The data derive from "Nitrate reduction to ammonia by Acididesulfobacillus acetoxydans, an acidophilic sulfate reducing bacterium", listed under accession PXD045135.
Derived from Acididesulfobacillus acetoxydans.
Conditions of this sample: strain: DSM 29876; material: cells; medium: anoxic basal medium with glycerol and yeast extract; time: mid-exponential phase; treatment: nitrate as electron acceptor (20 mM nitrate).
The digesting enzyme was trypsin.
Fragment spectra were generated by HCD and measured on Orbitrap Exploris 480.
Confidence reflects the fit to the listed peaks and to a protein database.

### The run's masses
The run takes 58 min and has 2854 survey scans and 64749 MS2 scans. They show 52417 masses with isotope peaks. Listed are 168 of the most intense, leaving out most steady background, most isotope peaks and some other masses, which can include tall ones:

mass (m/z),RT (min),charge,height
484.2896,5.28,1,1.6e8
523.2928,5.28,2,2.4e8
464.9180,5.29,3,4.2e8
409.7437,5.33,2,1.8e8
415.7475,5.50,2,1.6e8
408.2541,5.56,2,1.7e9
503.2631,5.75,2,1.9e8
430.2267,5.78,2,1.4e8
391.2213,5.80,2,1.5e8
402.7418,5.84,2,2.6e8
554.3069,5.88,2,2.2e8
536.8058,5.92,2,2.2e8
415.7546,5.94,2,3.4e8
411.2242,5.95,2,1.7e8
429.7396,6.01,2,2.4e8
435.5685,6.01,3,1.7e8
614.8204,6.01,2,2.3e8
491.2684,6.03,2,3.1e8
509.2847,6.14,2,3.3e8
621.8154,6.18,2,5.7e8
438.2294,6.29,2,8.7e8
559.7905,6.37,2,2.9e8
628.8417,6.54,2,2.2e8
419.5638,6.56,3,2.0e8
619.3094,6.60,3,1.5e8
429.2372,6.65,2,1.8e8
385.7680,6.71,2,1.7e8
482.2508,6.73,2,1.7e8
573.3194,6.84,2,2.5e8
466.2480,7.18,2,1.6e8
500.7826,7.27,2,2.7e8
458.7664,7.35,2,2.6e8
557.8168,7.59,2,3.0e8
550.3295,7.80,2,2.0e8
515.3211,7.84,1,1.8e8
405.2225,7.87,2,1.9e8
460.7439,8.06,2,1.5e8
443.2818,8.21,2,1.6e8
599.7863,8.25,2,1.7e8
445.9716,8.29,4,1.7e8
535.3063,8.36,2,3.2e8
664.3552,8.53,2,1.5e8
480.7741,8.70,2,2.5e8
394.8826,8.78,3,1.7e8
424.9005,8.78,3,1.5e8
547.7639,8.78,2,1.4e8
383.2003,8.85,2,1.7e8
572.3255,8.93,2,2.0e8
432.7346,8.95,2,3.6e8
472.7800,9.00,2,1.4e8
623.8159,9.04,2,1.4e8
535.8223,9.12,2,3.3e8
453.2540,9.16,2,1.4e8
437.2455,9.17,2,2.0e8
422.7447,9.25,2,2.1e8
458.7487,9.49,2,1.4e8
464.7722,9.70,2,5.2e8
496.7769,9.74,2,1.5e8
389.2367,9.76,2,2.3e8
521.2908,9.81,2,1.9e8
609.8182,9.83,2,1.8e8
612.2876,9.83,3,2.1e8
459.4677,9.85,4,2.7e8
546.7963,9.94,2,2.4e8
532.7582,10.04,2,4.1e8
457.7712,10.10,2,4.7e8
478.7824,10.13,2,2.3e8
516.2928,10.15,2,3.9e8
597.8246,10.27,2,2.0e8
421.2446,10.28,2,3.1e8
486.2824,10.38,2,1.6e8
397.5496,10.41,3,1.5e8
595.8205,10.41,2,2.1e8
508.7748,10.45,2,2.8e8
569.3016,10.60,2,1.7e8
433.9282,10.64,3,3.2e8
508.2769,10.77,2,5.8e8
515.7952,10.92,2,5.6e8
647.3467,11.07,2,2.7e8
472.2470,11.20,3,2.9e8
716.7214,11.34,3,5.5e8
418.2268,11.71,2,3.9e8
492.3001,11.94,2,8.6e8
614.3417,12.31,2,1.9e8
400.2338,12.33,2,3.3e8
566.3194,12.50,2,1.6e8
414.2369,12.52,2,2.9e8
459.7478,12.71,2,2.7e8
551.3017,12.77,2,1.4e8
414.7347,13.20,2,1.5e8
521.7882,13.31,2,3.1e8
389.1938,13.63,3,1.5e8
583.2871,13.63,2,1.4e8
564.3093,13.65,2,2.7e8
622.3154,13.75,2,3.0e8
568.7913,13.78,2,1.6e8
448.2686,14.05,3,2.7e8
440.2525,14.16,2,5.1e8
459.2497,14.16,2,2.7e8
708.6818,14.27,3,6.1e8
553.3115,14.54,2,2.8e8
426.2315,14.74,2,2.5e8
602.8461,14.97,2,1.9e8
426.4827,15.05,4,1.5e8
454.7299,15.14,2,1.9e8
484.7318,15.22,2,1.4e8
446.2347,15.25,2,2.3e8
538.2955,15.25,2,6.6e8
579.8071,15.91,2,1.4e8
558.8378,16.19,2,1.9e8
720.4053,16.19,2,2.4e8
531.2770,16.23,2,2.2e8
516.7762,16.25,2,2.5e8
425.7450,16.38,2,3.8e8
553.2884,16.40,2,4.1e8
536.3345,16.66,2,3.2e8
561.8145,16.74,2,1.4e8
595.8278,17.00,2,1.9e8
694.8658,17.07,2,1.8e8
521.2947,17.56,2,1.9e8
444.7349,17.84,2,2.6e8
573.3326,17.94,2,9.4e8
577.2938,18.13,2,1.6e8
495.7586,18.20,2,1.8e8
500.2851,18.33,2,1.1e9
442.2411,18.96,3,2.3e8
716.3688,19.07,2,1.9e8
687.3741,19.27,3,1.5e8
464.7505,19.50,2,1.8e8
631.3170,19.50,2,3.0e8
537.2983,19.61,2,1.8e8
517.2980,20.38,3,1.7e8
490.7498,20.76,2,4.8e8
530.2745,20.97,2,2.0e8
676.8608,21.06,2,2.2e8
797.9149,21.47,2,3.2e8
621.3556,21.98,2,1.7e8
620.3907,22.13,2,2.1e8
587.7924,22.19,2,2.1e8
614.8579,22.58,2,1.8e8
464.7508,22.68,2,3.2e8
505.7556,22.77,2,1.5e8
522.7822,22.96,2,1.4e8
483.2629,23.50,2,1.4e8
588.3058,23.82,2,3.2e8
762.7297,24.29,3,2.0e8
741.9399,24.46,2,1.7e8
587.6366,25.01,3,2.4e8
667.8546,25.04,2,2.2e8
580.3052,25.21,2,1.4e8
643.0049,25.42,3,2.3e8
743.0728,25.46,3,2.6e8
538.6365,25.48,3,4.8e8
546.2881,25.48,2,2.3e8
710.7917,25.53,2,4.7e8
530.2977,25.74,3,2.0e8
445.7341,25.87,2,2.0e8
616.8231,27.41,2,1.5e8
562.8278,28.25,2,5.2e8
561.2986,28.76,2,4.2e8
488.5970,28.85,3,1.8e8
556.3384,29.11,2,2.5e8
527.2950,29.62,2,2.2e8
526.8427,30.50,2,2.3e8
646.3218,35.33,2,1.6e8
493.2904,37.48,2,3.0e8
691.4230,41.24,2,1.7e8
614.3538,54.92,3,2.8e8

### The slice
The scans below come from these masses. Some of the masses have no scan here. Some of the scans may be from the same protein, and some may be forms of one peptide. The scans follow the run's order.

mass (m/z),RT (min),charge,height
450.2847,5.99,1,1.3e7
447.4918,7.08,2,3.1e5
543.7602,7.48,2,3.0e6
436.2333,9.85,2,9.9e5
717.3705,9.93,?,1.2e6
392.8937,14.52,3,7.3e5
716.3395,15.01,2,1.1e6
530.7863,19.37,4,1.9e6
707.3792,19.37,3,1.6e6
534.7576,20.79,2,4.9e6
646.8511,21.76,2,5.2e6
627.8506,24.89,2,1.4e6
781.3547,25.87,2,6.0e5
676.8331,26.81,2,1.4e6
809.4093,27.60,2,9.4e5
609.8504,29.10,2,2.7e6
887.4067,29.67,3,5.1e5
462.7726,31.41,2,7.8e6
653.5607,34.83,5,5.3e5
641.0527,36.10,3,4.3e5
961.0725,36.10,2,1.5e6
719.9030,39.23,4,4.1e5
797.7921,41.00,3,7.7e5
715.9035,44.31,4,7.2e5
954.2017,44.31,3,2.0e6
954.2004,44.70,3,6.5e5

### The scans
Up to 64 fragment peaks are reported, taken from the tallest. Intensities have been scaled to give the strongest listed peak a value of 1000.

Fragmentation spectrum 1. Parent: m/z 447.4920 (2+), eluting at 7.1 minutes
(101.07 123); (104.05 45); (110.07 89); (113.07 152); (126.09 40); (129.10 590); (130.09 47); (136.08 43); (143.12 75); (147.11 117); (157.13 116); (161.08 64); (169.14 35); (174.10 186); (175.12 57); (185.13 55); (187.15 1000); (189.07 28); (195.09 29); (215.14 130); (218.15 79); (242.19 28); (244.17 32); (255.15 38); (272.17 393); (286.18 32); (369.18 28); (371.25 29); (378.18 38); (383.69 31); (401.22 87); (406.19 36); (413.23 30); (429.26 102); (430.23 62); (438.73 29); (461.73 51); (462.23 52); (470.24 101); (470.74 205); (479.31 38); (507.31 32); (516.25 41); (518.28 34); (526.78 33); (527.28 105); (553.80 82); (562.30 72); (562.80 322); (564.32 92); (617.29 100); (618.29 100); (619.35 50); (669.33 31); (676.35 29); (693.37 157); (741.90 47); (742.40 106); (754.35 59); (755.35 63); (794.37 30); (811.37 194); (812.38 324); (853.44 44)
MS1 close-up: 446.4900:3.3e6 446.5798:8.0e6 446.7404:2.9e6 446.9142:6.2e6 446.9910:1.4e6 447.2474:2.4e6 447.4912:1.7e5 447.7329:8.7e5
Proposed peptide: unknown

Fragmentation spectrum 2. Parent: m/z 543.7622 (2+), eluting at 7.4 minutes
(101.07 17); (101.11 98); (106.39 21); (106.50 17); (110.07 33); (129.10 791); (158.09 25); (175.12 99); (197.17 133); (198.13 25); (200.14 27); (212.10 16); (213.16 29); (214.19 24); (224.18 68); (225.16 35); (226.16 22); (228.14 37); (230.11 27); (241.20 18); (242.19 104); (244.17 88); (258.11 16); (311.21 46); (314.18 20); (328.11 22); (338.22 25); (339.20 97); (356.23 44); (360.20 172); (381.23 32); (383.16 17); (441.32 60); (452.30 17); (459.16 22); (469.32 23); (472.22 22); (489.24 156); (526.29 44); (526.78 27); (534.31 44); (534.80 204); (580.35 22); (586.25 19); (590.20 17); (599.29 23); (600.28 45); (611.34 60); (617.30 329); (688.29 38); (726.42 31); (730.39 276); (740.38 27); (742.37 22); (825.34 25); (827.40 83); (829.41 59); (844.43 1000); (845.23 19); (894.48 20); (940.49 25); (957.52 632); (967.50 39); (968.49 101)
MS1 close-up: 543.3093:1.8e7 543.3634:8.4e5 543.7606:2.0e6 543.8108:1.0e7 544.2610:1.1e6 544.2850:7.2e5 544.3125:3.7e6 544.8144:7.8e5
Proposed peptide: QESMMVHPK [0.90]
Source protein: Aldehyde oxidase and xanthine dehydrogenase, a/b hammerhead domain protein (DEACI_0286, A0A8S0WR06)
Peak identities:
mz,ion
101.07,a1
101.11,imm. K
110.07,imm. H
129.10,y1-18
230.11,a2
244.17,y2
258.11,b2
328.11,b3-17
381.23,y3
459.16,b4-17
590.20,b5-17
611.34,y5
688.29,b6-18
742.37,y6
825.34,b7-18
829.41,y7
Probably mixed in: KLNLQEGQR (2+), giving y1 175.12, b2 242.19, b3 356.23, y3 360.20, b4 469.32, y4 489.24, y5 617.30, b6 726.42, y6 730.39, y7 844.43, y8 957.52

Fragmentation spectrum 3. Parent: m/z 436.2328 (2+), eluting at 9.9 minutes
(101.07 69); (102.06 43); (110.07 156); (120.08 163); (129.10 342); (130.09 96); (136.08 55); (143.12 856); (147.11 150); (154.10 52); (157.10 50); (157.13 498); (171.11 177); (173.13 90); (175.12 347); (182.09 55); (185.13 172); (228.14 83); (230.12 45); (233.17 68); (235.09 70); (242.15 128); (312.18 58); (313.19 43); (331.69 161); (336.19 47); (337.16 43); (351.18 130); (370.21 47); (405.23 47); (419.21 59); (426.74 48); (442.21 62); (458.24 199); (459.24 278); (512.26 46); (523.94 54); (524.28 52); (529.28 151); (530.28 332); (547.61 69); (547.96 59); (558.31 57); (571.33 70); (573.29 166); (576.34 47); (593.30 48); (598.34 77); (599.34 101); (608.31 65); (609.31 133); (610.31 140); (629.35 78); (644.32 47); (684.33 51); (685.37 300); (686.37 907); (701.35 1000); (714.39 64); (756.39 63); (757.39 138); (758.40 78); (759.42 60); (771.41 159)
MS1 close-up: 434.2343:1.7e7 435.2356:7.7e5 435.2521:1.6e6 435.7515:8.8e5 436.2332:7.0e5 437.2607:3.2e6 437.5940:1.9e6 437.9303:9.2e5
Proposed peptide: GIGANFHR [0.99]
Source protein: Aldehyde oxidase and xanthine dehydrogenase, a/b hammerhead domain protein (DEACI_0286, A0A8S0WR06)
Peak identities:
mz,ion
110.07,imm. H
120.08,imm. F
143.12,a2
171.11,b2
175.12,y1
228.14,b3
242.15,int IGA
312.18,y2
351.18,y6^2+
442.21,y3-17
459.24,y3
573.29,y4
644.32,y5
684.33,y6-17
701.35,y6

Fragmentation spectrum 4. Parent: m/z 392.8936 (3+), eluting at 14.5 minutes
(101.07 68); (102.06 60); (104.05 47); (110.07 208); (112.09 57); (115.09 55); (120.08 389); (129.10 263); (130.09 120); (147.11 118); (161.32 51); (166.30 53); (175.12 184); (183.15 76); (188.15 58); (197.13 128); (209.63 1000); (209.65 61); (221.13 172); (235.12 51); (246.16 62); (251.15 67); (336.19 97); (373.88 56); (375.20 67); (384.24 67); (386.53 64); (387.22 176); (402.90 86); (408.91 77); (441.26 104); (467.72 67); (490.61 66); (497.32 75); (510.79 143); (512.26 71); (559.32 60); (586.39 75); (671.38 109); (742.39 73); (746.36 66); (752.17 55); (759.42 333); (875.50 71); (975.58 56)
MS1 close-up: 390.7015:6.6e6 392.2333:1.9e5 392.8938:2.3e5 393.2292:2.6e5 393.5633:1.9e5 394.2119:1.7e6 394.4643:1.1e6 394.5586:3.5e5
Proposed peptide: RLGGIFDSRR [0.98]
Source protein: siroheme decarboxylase (DEACI_2422, A0A8S0WP75)
Peak identities:
mz,ion
112.09,imm. R-17
120.08,imm. F
175.12,y1
209.63,y3^2+
384.24,b4
387.22,prec-17^3+
497.32,b5
510.79,y9^2+
742.39,b7-17
759.42,b7

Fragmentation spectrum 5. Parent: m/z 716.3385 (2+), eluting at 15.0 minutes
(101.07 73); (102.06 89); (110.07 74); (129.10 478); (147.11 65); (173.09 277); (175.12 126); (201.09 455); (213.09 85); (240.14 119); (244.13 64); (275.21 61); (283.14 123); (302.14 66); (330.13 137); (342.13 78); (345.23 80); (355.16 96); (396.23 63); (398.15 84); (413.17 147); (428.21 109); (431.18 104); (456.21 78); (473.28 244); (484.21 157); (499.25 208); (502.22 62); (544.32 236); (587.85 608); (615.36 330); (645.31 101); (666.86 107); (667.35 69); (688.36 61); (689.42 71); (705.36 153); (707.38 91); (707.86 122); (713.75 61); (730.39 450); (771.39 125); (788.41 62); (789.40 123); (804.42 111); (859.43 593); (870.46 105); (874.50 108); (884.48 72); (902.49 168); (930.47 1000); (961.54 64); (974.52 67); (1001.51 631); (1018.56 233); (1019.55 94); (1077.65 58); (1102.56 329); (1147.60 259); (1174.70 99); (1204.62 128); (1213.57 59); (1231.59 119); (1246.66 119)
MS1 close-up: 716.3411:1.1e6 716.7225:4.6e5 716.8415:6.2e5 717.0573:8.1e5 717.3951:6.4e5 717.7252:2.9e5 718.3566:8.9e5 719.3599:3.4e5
Proposed peptide: AEETAAEDAAGAGLR [0.90]
Source protein: Uncharacterized protein (DEACI_0249, A0A8S0Y099)
Peak identities:
mz,ion
102.06,imm. E
173.09,a2
175.12,y1
201.09,b2
244.13,int TAA
302.14,a3
330.13,b3
345.23,y3
413.17,b4-18
431.18,b4
473.28,y5
484.21,b5-18
502.22,b5
544.32,y6
615.36,y7
730.39,y8
859.43,y9
930.47,y10
1001.51,y11
1102.56,y12
1231.59,y13
Probably mixed in: VTKEETTIVEGSGQTAEIKK (3+), giving y1 147.11, y2 275.21, y6 689.42, b7 789.40, b8 902.49, y9 961.54, y10 1018.56, y11 1147.60

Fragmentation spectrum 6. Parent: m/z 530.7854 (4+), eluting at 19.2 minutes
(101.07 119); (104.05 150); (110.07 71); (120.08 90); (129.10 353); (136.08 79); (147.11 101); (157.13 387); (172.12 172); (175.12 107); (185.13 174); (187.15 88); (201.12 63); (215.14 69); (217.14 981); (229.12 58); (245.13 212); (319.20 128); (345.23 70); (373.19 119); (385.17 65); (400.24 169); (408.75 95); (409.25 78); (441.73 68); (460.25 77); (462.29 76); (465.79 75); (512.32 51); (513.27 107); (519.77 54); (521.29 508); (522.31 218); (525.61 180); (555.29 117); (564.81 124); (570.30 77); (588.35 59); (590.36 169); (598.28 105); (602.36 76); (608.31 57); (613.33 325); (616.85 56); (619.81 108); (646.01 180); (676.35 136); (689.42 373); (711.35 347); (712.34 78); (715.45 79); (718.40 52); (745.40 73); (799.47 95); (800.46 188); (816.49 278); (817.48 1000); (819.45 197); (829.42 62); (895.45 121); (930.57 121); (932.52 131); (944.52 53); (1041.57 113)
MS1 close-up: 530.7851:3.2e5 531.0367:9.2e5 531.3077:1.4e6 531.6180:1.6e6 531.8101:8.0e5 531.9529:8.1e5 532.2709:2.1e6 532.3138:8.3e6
Proposed peptide: ALLDRNPDPSPQDIKDGIR [0.99]
Source protein: Aldehyde oxidase and xanthine dehydrogenase, a/b hammerhead domain protein (DEACI_0286, A0A8S0WR06)
Peak identities:
mz,ion
101.07,imm. Q
157.13,a2
175.12,y1
185.13,b2
345.23,y3
460.25,y4
521.29,y9^2+
564.81,y10^2+
588.35,y5
608.31,y16^3+
613.33,y11^2+
646.01,y17^3+
944.52,y8
1041.57,y9
Probably mixed in: MIQVQTTLK (2+), giving y1 147.11, b2 245.13, b3 373.19, y4 462.29, y5 590.36, y6 689.42, y7 817.48, y8 930.57

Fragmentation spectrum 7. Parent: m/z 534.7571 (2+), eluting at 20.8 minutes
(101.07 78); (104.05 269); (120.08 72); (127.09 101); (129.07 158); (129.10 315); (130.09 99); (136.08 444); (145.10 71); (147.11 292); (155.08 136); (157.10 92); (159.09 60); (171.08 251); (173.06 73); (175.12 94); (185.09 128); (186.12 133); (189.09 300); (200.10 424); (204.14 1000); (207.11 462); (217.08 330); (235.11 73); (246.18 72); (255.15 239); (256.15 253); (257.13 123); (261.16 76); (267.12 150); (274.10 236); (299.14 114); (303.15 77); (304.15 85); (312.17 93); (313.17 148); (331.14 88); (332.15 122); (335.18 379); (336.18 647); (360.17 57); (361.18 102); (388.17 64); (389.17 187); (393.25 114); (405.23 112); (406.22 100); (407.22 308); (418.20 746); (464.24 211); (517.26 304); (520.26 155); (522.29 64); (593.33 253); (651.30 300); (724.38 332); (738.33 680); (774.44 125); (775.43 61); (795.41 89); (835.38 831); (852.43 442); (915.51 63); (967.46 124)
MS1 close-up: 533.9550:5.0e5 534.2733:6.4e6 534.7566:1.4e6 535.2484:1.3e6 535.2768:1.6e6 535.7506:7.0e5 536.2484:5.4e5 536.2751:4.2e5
Proposed peptide: TDGAMAEFVK [0.99]
Source protein: Alcohol dehydrogenase GroES-like domain protein (DEACI_1496, A0A8S0VWG3)
Peak identities:
mz,ion
104.05,imm. M
120.08,imm. F
129.10,y1-18
130.09,y1-17
147.11,y1
189.09,a2
217.08,b2
246.18,y2
274.10,b3
331.14,int GAMA
393.25,y3
522.29,y4
593.33,y5
724.38,y6
795.41,y7
852.43,y8
967.46,y9

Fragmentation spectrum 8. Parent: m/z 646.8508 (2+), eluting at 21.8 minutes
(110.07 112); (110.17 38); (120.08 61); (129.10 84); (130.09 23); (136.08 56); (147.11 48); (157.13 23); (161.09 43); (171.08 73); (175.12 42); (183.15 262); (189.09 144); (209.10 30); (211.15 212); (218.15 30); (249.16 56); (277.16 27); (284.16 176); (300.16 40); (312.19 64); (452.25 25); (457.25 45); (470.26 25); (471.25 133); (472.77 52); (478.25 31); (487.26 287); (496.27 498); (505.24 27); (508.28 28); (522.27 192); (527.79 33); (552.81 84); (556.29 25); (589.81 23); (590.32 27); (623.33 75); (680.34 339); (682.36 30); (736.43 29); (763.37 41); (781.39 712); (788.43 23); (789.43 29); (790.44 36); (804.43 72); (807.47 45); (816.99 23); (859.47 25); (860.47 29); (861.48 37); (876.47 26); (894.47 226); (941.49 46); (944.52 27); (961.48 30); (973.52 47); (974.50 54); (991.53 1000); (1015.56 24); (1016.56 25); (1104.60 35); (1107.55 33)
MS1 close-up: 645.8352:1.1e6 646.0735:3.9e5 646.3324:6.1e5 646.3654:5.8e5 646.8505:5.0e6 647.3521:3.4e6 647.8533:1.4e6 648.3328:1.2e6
Proposed peptide: TSLPLTGTPYSR [0.99]
Source protein: Aldehyde oxidase and xanthine dehydrogenase, a/b hammerhead domain protein (DEACI_0286, A0A8S0WR06)
Peak identities:
mz,ion
136.08,imm. Y
161.09,a2
171.08,b2-18
175.12,y1
183.15,int LP-28
189.09,b2
211.15,int LP
284.16,b3-18
312.19,int PLT
487.26,y9-18^2+
496.27,y9^2+
505.24,y4-17
522.27,y4
552.81,y10^2+
680.34,y6
763.37,y7-18
781.39,y7
876.47,y8-18
894.47,y8
973.52,y9-18
974.50,y9-17
991.53,y9
1104.60,y10
Probably mixed in: IYAHAIYELAK (2+), giving y1 147.11, y2 218.15, b2 277.16, b5 556.29, y6 736.43, y7 807.47, y8 944.52, b8 961.48, y9 1015.56

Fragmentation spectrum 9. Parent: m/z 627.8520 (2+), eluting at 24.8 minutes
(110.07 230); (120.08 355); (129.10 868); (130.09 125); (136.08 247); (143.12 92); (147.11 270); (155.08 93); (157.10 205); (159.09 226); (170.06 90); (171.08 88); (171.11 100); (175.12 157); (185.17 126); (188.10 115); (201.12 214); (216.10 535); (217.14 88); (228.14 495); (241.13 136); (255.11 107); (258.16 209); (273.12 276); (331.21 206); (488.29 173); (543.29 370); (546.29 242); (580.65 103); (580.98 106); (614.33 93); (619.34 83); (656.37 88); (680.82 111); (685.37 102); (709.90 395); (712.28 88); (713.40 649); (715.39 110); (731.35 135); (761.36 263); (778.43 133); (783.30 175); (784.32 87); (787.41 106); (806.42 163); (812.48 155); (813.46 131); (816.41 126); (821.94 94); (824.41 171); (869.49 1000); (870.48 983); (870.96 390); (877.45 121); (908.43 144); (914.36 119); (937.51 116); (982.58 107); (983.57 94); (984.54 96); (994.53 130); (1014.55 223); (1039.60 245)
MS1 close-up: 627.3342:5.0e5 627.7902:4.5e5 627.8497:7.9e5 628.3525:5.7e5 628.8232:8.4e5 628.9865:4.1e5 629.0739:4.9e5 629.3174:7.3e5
Proposed peptide: NTGIGVGLPDVGR [0.90]
Source protein: Aldehyde oxidase and xanthine dehydrogenase, a/b hammerhead domain protein (DEACI_0286, A0A8S0WR06)
Peak identities:
mz,ion
175.12,y1
188.10,a2
216.10,b2
228.14,int GIG
255.11,b3-18
273.12,b3
331.21,y3
543.29,y5
619.34,prec-17^2+
656.37,y6
713.40,y7
812.48,y8
869.49,y9
982.58,y10
1039.60,y11

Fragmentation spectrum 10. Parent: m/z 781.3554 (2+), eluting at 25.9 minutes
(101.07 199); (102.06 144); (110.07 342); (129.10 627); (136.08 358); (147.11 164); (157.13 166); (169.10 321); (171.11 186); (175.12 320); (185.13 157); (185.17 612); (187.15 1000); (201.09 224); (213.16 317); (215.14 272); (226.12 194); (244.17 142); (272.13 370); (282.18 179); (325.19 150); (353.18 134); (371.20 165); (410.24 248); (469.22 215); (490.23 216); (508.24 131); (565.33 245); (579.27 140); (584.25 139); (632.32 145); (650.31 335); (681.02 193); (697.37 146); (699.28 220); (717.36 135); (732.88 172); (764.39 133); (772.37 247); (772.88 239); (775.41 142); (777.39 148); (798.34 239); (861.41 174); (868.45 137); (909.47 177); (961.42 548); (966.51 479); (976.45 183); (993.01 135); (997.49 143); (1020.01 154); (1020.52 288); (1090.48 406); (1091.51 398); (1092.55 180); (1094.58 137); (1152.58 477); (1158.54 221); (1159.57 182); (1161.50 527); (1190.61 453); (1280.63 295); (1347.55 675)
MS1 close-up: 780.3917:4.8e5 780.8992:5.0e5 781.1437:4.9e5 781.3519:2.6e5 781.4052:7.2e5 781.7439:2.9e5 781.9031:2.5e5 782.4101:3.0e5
Proposed peptide: TLGEAEYVDDMYR [0.99]
Source protein: Aldehyde oxidase and xanthine dehydrogenase, a/b hammerhead domain protein (DEACI_0286, A0A8S0WR06)
Peak identities:
mz,ion
102.06,imm. E
136.08,imm. Y
175.12,y1
187.15,a2
215.14,b2
244.17,a3
371.20,int LGEA
469.22,y3
584.25,y4
699.28,y5
798.34,y6
961.42,y7
1161.50,y9
1347.55,y11

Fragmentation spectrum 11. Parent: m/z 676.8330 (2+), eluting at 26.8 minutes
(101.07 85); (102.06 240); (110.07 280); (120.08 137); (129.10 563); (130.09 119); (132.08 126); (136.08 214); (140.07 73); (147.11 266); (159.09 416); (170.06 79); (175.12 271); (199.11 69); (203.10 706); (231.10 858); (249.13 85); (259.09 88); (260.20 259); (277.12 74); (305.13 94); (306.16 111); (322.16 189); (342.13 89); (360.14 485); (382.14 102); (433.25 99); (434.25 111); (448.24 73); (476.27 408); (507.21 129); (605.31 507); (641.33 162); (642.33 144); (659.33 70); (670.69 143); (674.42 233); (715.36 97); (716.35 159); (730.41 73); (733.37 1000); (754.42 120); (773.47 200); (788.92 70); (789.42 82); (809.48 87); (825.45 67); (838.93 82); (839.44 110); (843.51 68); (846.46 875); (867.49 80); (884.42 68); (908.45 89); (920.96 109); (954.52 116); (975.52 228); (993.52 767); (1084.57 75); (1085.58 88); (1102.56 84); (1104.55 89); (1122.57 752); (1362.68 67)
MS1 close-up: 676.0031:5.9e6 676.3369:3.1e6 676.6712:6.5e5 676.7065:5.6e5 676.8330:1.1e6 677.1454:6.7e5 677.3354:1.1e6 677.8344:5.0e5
Proposed peptide: TEEFLQEGIMR [0.99]
Source protein: siroheme decarboxylase (DEACI_2422, A0A8S0WP75)
Peak identities:
mz,ion
101.07,imm. Q
102.06,imm. E
120.08,imm. F
175.12,y1
203.10,a2
231.10,b2
249.13,int EF-28
259.09,int EE
277.12,int EF
306.16,y2
342.13,b3-18
360.14,b3
476.27,y4
507.21,b4
605.31,y5
715.36,y6-18
733.37,y6
846.46,y7
975.52,y8-18
993.52,y8
1104.55,y9-18
1122.57,y9

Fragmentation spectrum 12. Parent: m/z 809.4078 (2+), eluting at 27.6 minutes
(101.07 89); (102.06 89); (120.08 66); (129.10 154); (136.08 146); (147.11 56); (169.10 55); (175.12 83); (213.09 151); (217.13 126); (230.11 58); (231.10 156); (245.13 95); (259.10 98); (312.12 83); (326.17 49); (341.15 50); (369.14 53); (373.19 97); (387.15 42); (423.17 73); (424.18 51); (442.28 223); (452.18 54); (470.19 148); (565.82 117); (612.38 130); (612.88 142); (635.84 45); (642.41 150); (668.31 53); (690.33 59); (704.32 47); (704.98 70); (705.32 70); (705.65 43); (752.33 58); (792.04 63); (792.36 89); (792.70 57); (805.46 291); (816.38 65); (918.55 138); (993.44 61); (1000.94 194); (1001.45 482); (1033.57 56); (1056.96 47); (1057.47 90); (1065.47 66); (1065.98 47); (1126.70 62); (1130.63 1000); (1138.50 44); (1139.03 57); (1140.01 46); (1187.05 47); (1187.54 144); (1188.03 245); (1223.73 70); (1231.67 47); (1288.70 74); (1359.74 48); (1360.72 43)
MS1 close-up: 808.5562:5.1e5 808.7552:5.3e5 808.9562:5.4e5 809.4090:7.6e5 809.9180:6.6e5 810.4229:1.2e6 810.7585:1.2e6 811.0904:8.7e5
Proposed peptide: EEAGTPDIYSLPAVR [0.90]
Source protein: siroheme decarboxylase (DEACI_2422, A0A8S0WP75)
Peak identities:
mz,ion
102.06,a1
136.08,imm. Y
169.10,int PA
175.12,y1
213.09,int PD
230.11,int AGT
231.10,a2
259.10,b2
312.12,b3-18
326.17,int PDI
369.14,b4-18
387.15,b4
442.28,y4
470.19,b5-18
565.82,y10^2+
635.84,y12-18^2+
805.46,y7
918.55,y8
1033.57,y9
1130.63,y10
1231.67,y11
1288.70,y12
1359.74,y13

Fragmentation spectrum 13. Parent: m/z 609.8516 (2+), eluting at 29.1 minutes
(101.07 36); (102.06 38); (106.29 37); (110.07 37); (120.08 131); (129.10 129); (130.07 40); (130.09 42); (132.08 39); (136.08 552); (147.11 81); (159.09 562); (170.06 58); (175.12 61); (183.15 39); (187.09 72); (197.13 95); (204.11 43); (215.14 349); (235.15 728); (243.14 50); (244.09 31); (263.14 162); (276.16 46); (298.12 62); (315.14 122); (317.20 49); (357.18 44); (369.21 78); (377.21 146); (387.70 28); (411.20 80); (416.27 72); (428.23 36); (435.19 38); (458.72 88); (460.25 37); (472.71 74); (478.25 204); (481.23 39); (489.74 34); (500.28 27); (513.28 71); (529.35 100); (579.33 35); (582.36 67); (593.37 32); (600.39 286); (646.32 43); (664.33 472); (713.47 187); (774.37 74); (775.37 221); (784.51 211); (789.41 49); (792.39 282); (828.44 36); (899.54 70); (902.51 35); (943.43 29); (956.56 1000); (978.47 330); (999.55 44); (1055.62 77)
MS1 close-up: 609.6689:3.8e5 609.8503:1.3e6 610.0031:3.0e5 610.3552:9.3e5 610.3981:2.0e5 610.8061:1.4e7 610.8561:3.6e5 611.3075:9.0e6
Proposed peptide: YVGDALALVAAR [0.99]
Source protein: Aldehyde oxidase and xanthine dehydrogenase, a/b hammerhead domain protein (DEACI_0286, A0A8S0WR06)
Peak identities:
mz,ion
136.08,imm. Y
175.12,y1
235.15,a2
244.09,int GDA
263.14,b2
317.20,y3
357.18,int GDAL
416.27,y4
435.19,b4
529.35,y5
600.39,y6
713.47,y7
784.51,y8
899.54,y9
902.51,b9
956.56,y10
1055.62,y11
Probably mixed in: ELWQWTTEK (2+), giving y1 147.11, b2 243.14, y2 276.16, y3 377.21, y4 478.25, y5 664.33, y6 792.39, y7 978.47

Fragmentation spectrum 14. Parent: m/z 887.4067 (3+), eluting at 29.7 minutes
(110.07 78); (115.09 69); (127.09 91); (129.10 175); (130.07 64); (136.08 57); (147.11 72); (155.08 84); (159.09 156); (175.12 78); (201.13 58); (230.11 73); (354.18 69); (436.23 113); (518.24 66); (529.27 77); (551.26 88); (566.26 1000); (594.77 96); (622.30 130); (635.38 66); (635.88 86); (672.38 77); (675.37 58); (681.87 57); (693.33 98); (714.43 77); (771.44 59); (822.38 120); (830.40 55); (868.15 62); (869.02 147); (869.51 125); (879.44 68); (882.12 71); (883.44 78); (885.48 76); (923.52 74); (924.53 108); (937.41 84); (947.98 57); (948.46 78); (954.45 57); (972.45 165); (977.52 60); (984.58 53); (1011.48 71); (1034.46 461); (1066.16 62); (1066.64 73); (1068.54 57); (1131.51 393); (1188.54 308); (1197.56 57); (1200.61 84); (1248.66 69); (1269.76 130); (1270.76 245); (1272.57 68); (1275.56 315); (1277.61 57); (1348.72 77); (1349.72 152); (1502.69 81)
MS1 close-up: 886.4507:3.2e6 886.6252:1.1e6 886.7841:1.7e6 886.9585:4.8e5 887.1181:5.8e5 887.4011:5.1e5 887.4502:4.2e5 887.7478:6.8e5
Proposed peptide: AASIDGGSAGNAWGGLSGPPDEAADNFR [0.99]
Source protein: Bacterial transferase hexapeptide (Six repeats) (DEACI_0261, A0A8S0Y1M0)
Peak identities:
mz,ion
115.09,a2
127.09,int GP-28
155.08,int GP
159.09,imm. W
175.12,y1
201.13,int SI
230.11,b3
436.23,y3
551.26,y4
566.26,y10^2+
594.77,y11^2+
622.30,y5
693.33,y6
822.38,y7
937.41,y8
972.45,b12
1034.46,y9
1131.51,y10
1188.54,y11
1272.57,b15
1275.56,y12
1502.69,y15

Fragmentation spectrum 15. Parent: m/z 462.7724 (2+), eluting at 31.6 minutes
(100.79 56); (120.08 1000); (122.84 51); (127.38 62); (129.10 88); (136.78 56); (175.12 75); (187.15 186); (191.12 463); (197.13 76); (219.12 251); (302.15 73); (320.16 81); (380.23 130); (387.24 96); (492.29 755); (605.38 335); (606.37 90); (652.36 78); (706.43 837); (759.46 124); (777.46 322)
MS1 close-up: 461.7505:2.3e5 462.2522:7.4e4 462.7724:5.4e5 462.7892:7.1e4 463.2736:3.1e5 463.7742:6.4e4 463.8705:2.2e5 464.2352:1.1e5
Proposed peptide: FATLGLFR [0.99]
Source protein: Aldehyde oxidase and xanthine dehydrogenase, a/b hammerhead domain protein (DEACI_0286, A0A8S0WR06)
Peak identities:
mz,ion
120.08,imm. F
175.12,y1
191.12,a2
219.12,b2
302.15,b3-18
320.16,b3
380.23,y7-18^2+
492.29,y4
605.38,y5
706.43,y6
759.46,y7-18
777.46,y7

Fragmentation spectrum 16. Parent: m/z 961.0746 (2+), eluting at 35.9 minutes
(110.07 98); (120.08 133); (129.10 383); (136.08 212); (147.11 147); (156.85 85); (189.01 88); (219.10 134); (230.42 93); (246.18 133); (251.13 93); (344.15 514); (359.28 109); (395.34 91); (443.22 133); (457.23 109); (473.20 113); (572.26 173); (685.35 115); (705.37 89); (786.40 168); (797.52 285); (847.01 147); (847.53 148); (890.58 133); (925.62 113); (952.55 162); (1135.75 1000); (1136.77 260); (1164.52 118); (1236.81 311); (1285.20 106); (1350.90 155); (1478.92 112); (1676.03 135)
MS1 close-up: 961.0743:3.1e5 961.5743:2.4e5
Proposed peptide: VEDVELTPLKPLEVLVK [0.99]
Source protein: Alcohol dehydrogenase GroES-like domain protein (DEACI_1496, A0A8S0VWG3)
Peak identities:
mz,ion
129.10,y1-18
147.11,y1
246.18,y2
344.15,b3
443.22,b4
457.23,int DVEL
473.20,int EDVE
572.26,b5
685.35,b6
786.40,b7
797.52,y7
847.01,y15^2+
925.62,y8
1135.75,y10
1236.81,y11
1478.92,y13

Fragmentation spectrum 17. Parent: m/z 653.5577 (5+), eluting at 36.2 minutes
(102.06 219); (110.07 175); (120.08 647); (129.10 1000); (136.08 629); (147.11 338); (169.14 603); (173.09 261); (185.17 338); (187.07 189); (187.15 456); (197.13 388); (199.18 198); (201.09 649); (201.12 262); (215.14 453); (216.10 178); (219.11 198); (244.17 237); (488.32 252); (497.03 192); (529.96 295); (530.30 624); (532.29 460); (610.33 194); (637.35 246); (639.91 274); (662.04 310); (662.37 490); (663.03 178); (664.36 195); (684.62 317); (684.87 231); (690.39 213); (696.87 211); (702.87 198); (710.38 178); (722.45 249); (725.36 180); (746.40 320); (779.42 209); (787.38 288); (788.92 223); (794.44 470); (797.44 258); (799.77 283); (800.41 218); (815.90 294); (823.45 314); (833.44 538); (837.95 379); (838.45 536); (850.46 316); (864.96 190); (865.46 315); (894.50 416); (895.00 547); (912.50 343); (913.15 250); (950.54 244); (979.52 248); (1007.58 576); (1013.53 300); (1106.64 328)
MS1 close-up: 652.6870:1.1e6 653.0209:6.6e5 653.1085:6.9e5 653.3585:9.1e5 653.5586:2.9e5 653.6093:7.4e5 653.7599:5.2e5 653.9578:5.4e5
Proposed peptide: LIKFEYDELEPVLSPAEALREGAAQIHPK [0.90]
Source protein: Aldehyde oxidase and xanthine dehydrogenase, a/b hammerhead domain protein (DEACI_0286, A0A8S0WR06)
Peak identities:
mz,ion
102.06,imm. E
110.07,imm. H
120.08,imm. F
129.10,y1-18
136.08,imm. Y
147.11,y1
169.14,b3-18^2+
199.18,a2
244.17,y2
529.96,y15^3+
637.35,y12-17^2+
662.04,y19^3+
710.38,y13^2+
794.44,b6
837.95,y16^2+
838.45,y16^2+ isotope
894.50,y17^2+

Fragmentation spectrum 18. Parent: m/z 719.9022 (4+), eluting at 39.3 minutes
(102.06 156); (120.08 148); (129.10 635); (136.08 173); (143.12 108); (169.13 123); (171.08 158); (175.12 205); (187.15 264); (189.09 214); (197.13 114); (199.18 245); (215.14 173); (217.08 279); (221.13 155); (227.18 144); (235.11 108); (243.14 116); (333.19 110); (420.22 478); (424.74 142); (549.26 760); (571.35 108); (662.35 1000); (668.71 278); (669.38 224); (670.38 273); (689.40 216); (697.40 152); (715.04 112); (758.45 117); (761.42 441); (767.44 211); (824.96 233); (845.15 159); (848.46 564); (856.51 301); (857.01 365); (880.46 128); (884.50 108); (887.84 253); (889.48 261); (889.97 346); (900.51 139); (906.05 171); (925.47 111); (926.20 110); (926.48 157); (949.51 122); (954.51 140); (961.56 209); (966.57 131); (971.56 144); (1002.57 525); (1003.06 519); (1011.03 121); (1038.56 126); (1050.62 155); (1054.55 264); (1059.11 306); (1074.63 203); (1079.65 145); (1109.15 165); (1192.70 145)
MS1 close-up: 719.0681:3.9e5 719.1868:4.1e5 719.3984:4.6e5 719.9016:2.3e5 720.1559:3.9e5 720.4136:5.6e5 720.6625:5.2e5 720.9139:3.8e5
Proposed peptide: TDGAM(ox)AEFVKVPVTNLLLLPDKVSFR [0.90]
Source protein: Alcohol dehydrogenase GroES-like domain protein (DEACI_1496, A0A8S0VWG3)
Peak identities:
mz,ion
102.06,imm. E
120.08,imm. F
175.12,y1
189.09,a2
217.08,b2
424.74,y7^2+
571.35,y15^3+
758.45,y13^2+
848.46,y7
856.51,y15^2+
857.01,y15^2+ isotope
906.05,y16^2+
949.51,b18-18^2+
961.56,y8
1074.63,y9
Probably mixed in: ILAEKDPAKLPWKELGVDIVIESTGR (4+), giving y4 420.22, y5 549.26, y6 662.35, b6 670.38, y7 761.42, b7 767.44, b9 966.57, b10 1079.65

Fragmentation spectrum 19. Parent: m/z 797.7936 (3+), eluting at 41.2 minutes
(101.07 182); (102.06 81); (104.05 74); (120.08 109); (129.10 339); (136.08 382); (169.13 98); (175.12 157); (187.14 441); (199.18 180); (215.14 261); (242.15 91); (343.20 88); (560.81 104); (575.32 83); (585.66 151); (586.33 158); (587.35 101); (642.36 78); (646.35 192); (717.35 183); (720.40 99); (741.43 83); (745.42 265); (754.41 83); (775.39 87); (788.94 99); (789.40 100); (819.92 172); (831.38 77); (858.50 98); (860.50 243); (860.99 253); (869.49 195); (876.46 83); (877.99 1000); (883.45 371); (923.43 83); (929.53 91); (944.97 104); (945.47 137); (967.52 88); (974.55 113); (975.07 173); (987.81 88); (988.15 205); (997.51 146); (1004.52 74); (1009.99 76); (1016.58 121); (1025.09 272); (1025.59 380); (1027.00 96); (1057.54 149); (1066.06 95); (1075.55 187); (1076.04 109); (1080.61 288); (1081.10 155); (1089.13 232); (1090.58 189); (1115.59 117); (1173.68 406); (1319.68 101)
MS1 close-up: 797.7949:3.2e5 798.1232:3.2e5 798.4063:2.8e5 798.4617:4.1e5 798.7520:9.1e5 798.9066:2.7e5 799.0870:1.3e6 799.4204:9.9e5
Proposed peptide: TLQTDLPHALKPFALVAETLGR [0.99]
Source protein: siroheme decarboxylase (DEACI_2422, A0A8S0WP75)
Peak identities:
mz,ion
101.07,imm. Q
102.06,imm. E
120.08,imm. F
175.12,y1
187.14,a2
215.14,b2
343.20,b3
575.32,y5
646.35,y6
745.42,y7
858.50,y8
860.50,y16^2+
929.53,y9
974.55,y18^2+
1016.58,y19-17^2+
1025.09,y19^2+
1025.59,y19^2+ isotope
1080.61,b20^2+
1089.13,y20^2+
1090.58,b10
1173.68,y11

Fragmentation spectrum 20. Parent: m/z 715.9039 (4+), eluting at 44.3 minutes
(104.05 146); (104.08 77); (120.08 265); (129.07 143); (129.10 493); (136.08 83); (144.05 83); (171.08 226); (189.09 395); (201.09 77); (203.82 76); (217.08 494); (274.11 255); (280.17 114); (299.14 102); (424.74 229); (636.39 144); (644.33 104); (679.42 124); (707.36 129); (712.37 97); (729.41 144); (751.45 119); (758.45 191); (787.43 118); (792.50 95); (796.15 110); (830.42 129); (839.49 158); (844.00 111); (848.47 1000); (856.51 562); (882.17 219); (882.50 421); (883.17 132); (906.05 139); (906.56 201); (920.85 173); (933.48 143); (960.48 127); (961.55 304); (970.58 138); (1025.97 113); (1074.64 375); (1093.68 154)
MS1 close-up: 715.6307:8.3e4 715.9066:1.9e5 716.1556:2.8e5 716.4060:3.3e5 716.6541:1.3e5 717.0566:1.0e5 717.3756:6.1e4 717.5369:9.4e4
Against scan 18, this peptide measures about 15.99 Da lighter. Recurring here: scan 18's b2, y7, y7^2+, y8, y9, y13^2+, y15^2+ and y16^2+.
Proposed peptide: TDGAMAEFVKVPVTNLLLLPDKVSFR [0.90]
Source protein: Alcohol dehydrogenase GroES-like domain protein (DEACI_1496, A0A8S0VWG3)
Peak identities:
mz,ion
104.05,imm. M
120.08,imm. F
129.07,int GA
189.09,a2
201.09,int AE
217.08,b2
274.11,b3
424.74,y7^2+
636.39,y5
758.45,y13^2+
839.49,y22^3+
848.47,y7
856.51,y15^2+
882.17,y24^3+
882.50,y24^3+ isotope
906.05,y16^2+
961.55,y8
1074.64,y9

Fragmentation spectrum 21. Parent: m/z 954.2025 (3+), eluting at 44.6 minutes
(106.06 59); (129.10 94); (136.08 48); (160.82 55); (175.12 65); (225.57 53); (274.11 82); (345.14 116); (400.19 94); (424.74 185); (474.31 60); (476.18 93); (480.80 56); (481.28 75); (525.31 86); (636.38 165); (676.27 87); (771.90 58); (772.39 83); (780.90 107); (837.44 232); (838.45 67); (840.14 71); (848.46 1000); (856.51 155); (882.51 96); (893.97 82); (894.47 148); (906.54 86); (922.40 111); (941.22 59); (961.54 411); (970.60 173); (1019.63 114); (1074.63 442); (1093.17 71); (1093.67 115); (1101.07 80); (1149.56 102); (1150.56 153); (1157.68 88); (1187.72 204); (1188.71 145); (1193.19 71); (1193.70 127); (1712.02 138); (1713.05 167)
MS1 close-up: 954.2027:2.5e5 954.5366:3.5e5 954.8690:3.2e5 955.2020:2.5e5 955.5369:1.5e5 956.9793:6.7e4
The same neutral mass as scan 20, in a different charge state and at about the same time. Shared peaks include scan 20's b3, y5, y7, y7^2+, y8, y9 and y15^2+.
Proposed peptide: TDGAMAEFVKVPVTNLLLLPDKVSFR [0.99]
Source protein: Alcohol dehydrogenase GroES-like domain protein (DEACI_1496, A0A8S0VWG3)
Peak identities:
mz,ion
175.12,y1
274.11,b3
345.14,b4
424.74,y7^2+
474.31,int FVKV
476.18,b5
481.28,y8^2+
525.31,int PVTNL
636.38,y5
676.27,b7
771.90,b15-18^2+
772.39,b15-17^2+
780.90,b15^2+
837.44,b16^2+
848.46,y7
856.51,y15^2+
893.97,b17^2+
894.47,b17^2+ isotope
922.40,b9
961.54,y8
1019.63,y18^2+
1074.63,y9
1093.17,y19^2+
1093.67,y19^2+ isotope
1149.56,b11
1157.68,y20^2+
1187.72,y10
1193.19,y21^2+
1712.02,y15

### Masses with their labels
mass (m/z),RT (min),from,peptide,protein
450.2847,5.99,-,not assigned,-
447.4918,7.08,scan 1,not assigned,-
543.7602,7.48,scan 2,QESMMVHPK,"Aldehyde oxidase and xanthine dehydrogenase, a/b hammerhead domain protein (A0A8S0WR06)"
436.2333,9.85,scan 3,GIGANFHR,"Aldehyde oxidase and xanthine dehydrogenase, a/b hammerhead domain protein (A0A8S0WR06)"
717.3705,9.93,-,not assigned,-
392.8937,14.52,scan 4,RLGGIFDSRR,siroheme decarboxylase (A0A8S0WP75)
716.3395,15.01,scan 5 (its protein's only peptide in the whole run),AEETAAEDAAGAGLR,Uncharacterized protein (A0A8S0Y099) (rests on one peptide)
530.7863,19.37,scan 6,ALLDRNPDPSPQDIKDGIR,"Aldehyde oxidase and xanthine dehydrogenase, a/b hammerhead domain protein (A0A8S0WR06)"
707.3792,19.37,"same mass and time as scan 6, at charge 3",ALLDRNPDPSPQDIKDGIR,"Aldehyde oxidase and xanthine dehydrogenase, a/b hammerhead domain protein (A0A8S0WR06)"
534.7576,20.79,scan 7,TDGAMAEFVK,Alcohol dehydrogenase GroES-like domain protein (A0A8S0VWG3)
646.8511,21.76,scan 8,TSLPLTGTPYSR,"Aldehyde oxidase and xanthine dehydrogenase, a/b hammerhead domain protein (A0A8S0WR06)"
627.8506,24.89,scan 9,NTGIGVGLPDVGR,"Aldehyde oxidase and xanthine dehydrogenase, a/b hammerhead domain protein (A0A8S0WR06)"
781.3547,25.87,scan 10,TLGEAEYVDDMYR,"Aldehyde oxidase and xanthine dehydrogenase, a/b hammerhead domain protein (A0A8S0WR06)"
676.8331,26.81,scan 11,TEEFLQEGIMR,siroheme decarboxylase (A0A8S0WP75)
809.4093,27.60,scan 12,EEAGTPDIYSLPAVR,siroheme decarboxylase (A0A8S0WP75)
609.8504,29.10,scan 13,YVGDALALVAAR,"Aldehyde oxidase and xanthine dehydrogenase, a/b hammerhead domain protein (A0A8S0WR06)"
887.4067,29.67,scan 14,AASIDGGSAGNAWGGLSGPPDEAADNFR,Bacterial transferase hexapeptide (Six repeats) (A0A8S0Y1M0)
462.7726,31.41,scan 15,FATLGLFR,"Aldehyde oxidase and xanthine dehydrogenase, a/b hammerhead domain protein (A0A8S0WR06)"
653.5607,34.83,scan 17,LIKFEYDELEPVLSPAEALREGAAQIHPK,"Aldehyde oxidase and xanthine dehydrogenase, a/b hammerhead domain protein (A0A8S0WR06)"
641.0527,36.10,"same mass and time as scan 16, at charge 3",VEDVELTPLKPLEVLVK,Alcohol dehydrogenase GroES-like domain protein (A0A8S0VWG3)
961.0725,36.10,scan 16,VEDVELTPLKPLEVLVK,Alcohol dehydrogenase GroES-like domain protein (A0A8S0VWG3)
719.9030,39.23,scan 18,TDGAM(ox)AEFVKVPVTNLLLLPDKVSFR,Alcohol dehydrogenase GroES-like domain protein (A0A8S0VWG3)
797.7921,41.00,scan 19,TLQTDLPHALKPFALVAETLGR,siroheme decarboxylase (A0A8S0WP75)
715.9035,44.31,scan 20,TDGAMAEFVKVPVTNLLLLPDKVSFR,Alcohol dehydrogenase GroES-like domain protein (A0A8S0VWG3)
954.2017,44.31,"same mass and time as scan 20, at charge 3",TDGAMAEFVKVPVTNLLLLPDKVSFR,Alcohol dehydrogenase GroES-like domain protein (A0A8S0VWG3)
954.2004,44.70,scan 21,TDGAMAEFVKVPVTNLLLLPDKVSFR,Alcohol dehydrogenase GroES-like domain protein (A0A8S0VWG3)

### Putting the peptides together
- Scans 2, 3, 6, 8, 9, 10, 13, 15 and 17: 9 peptides of Aldehyde oxidase and xanthine dehydrogenase, a/b hammerhead domain protein (DEACI_0286, A0A8S0WR06). These scans cover residues 106-124, 161-168, 175-187, 253-264, 275-303, 425-433, 585-597, 780-787 and 838-849 of its 882 residues.
- Scans 4, 11, 12 and 19: 4 peptides of siroheme decarboxylase (DEACI_2422, A0A8S0WP75). These scans cover residues 52-61, 124-138, 207-228 and 237-247 of its 352 residues.
- Scans 7, 16, 18, 20 and 21: 3 peptides of Alcohol dehydrogenase GroES-like domain protein (DEACI_1496, A0A8S0VWG3). These scans cover residues 14-30 and 112-137 of its 352 residues.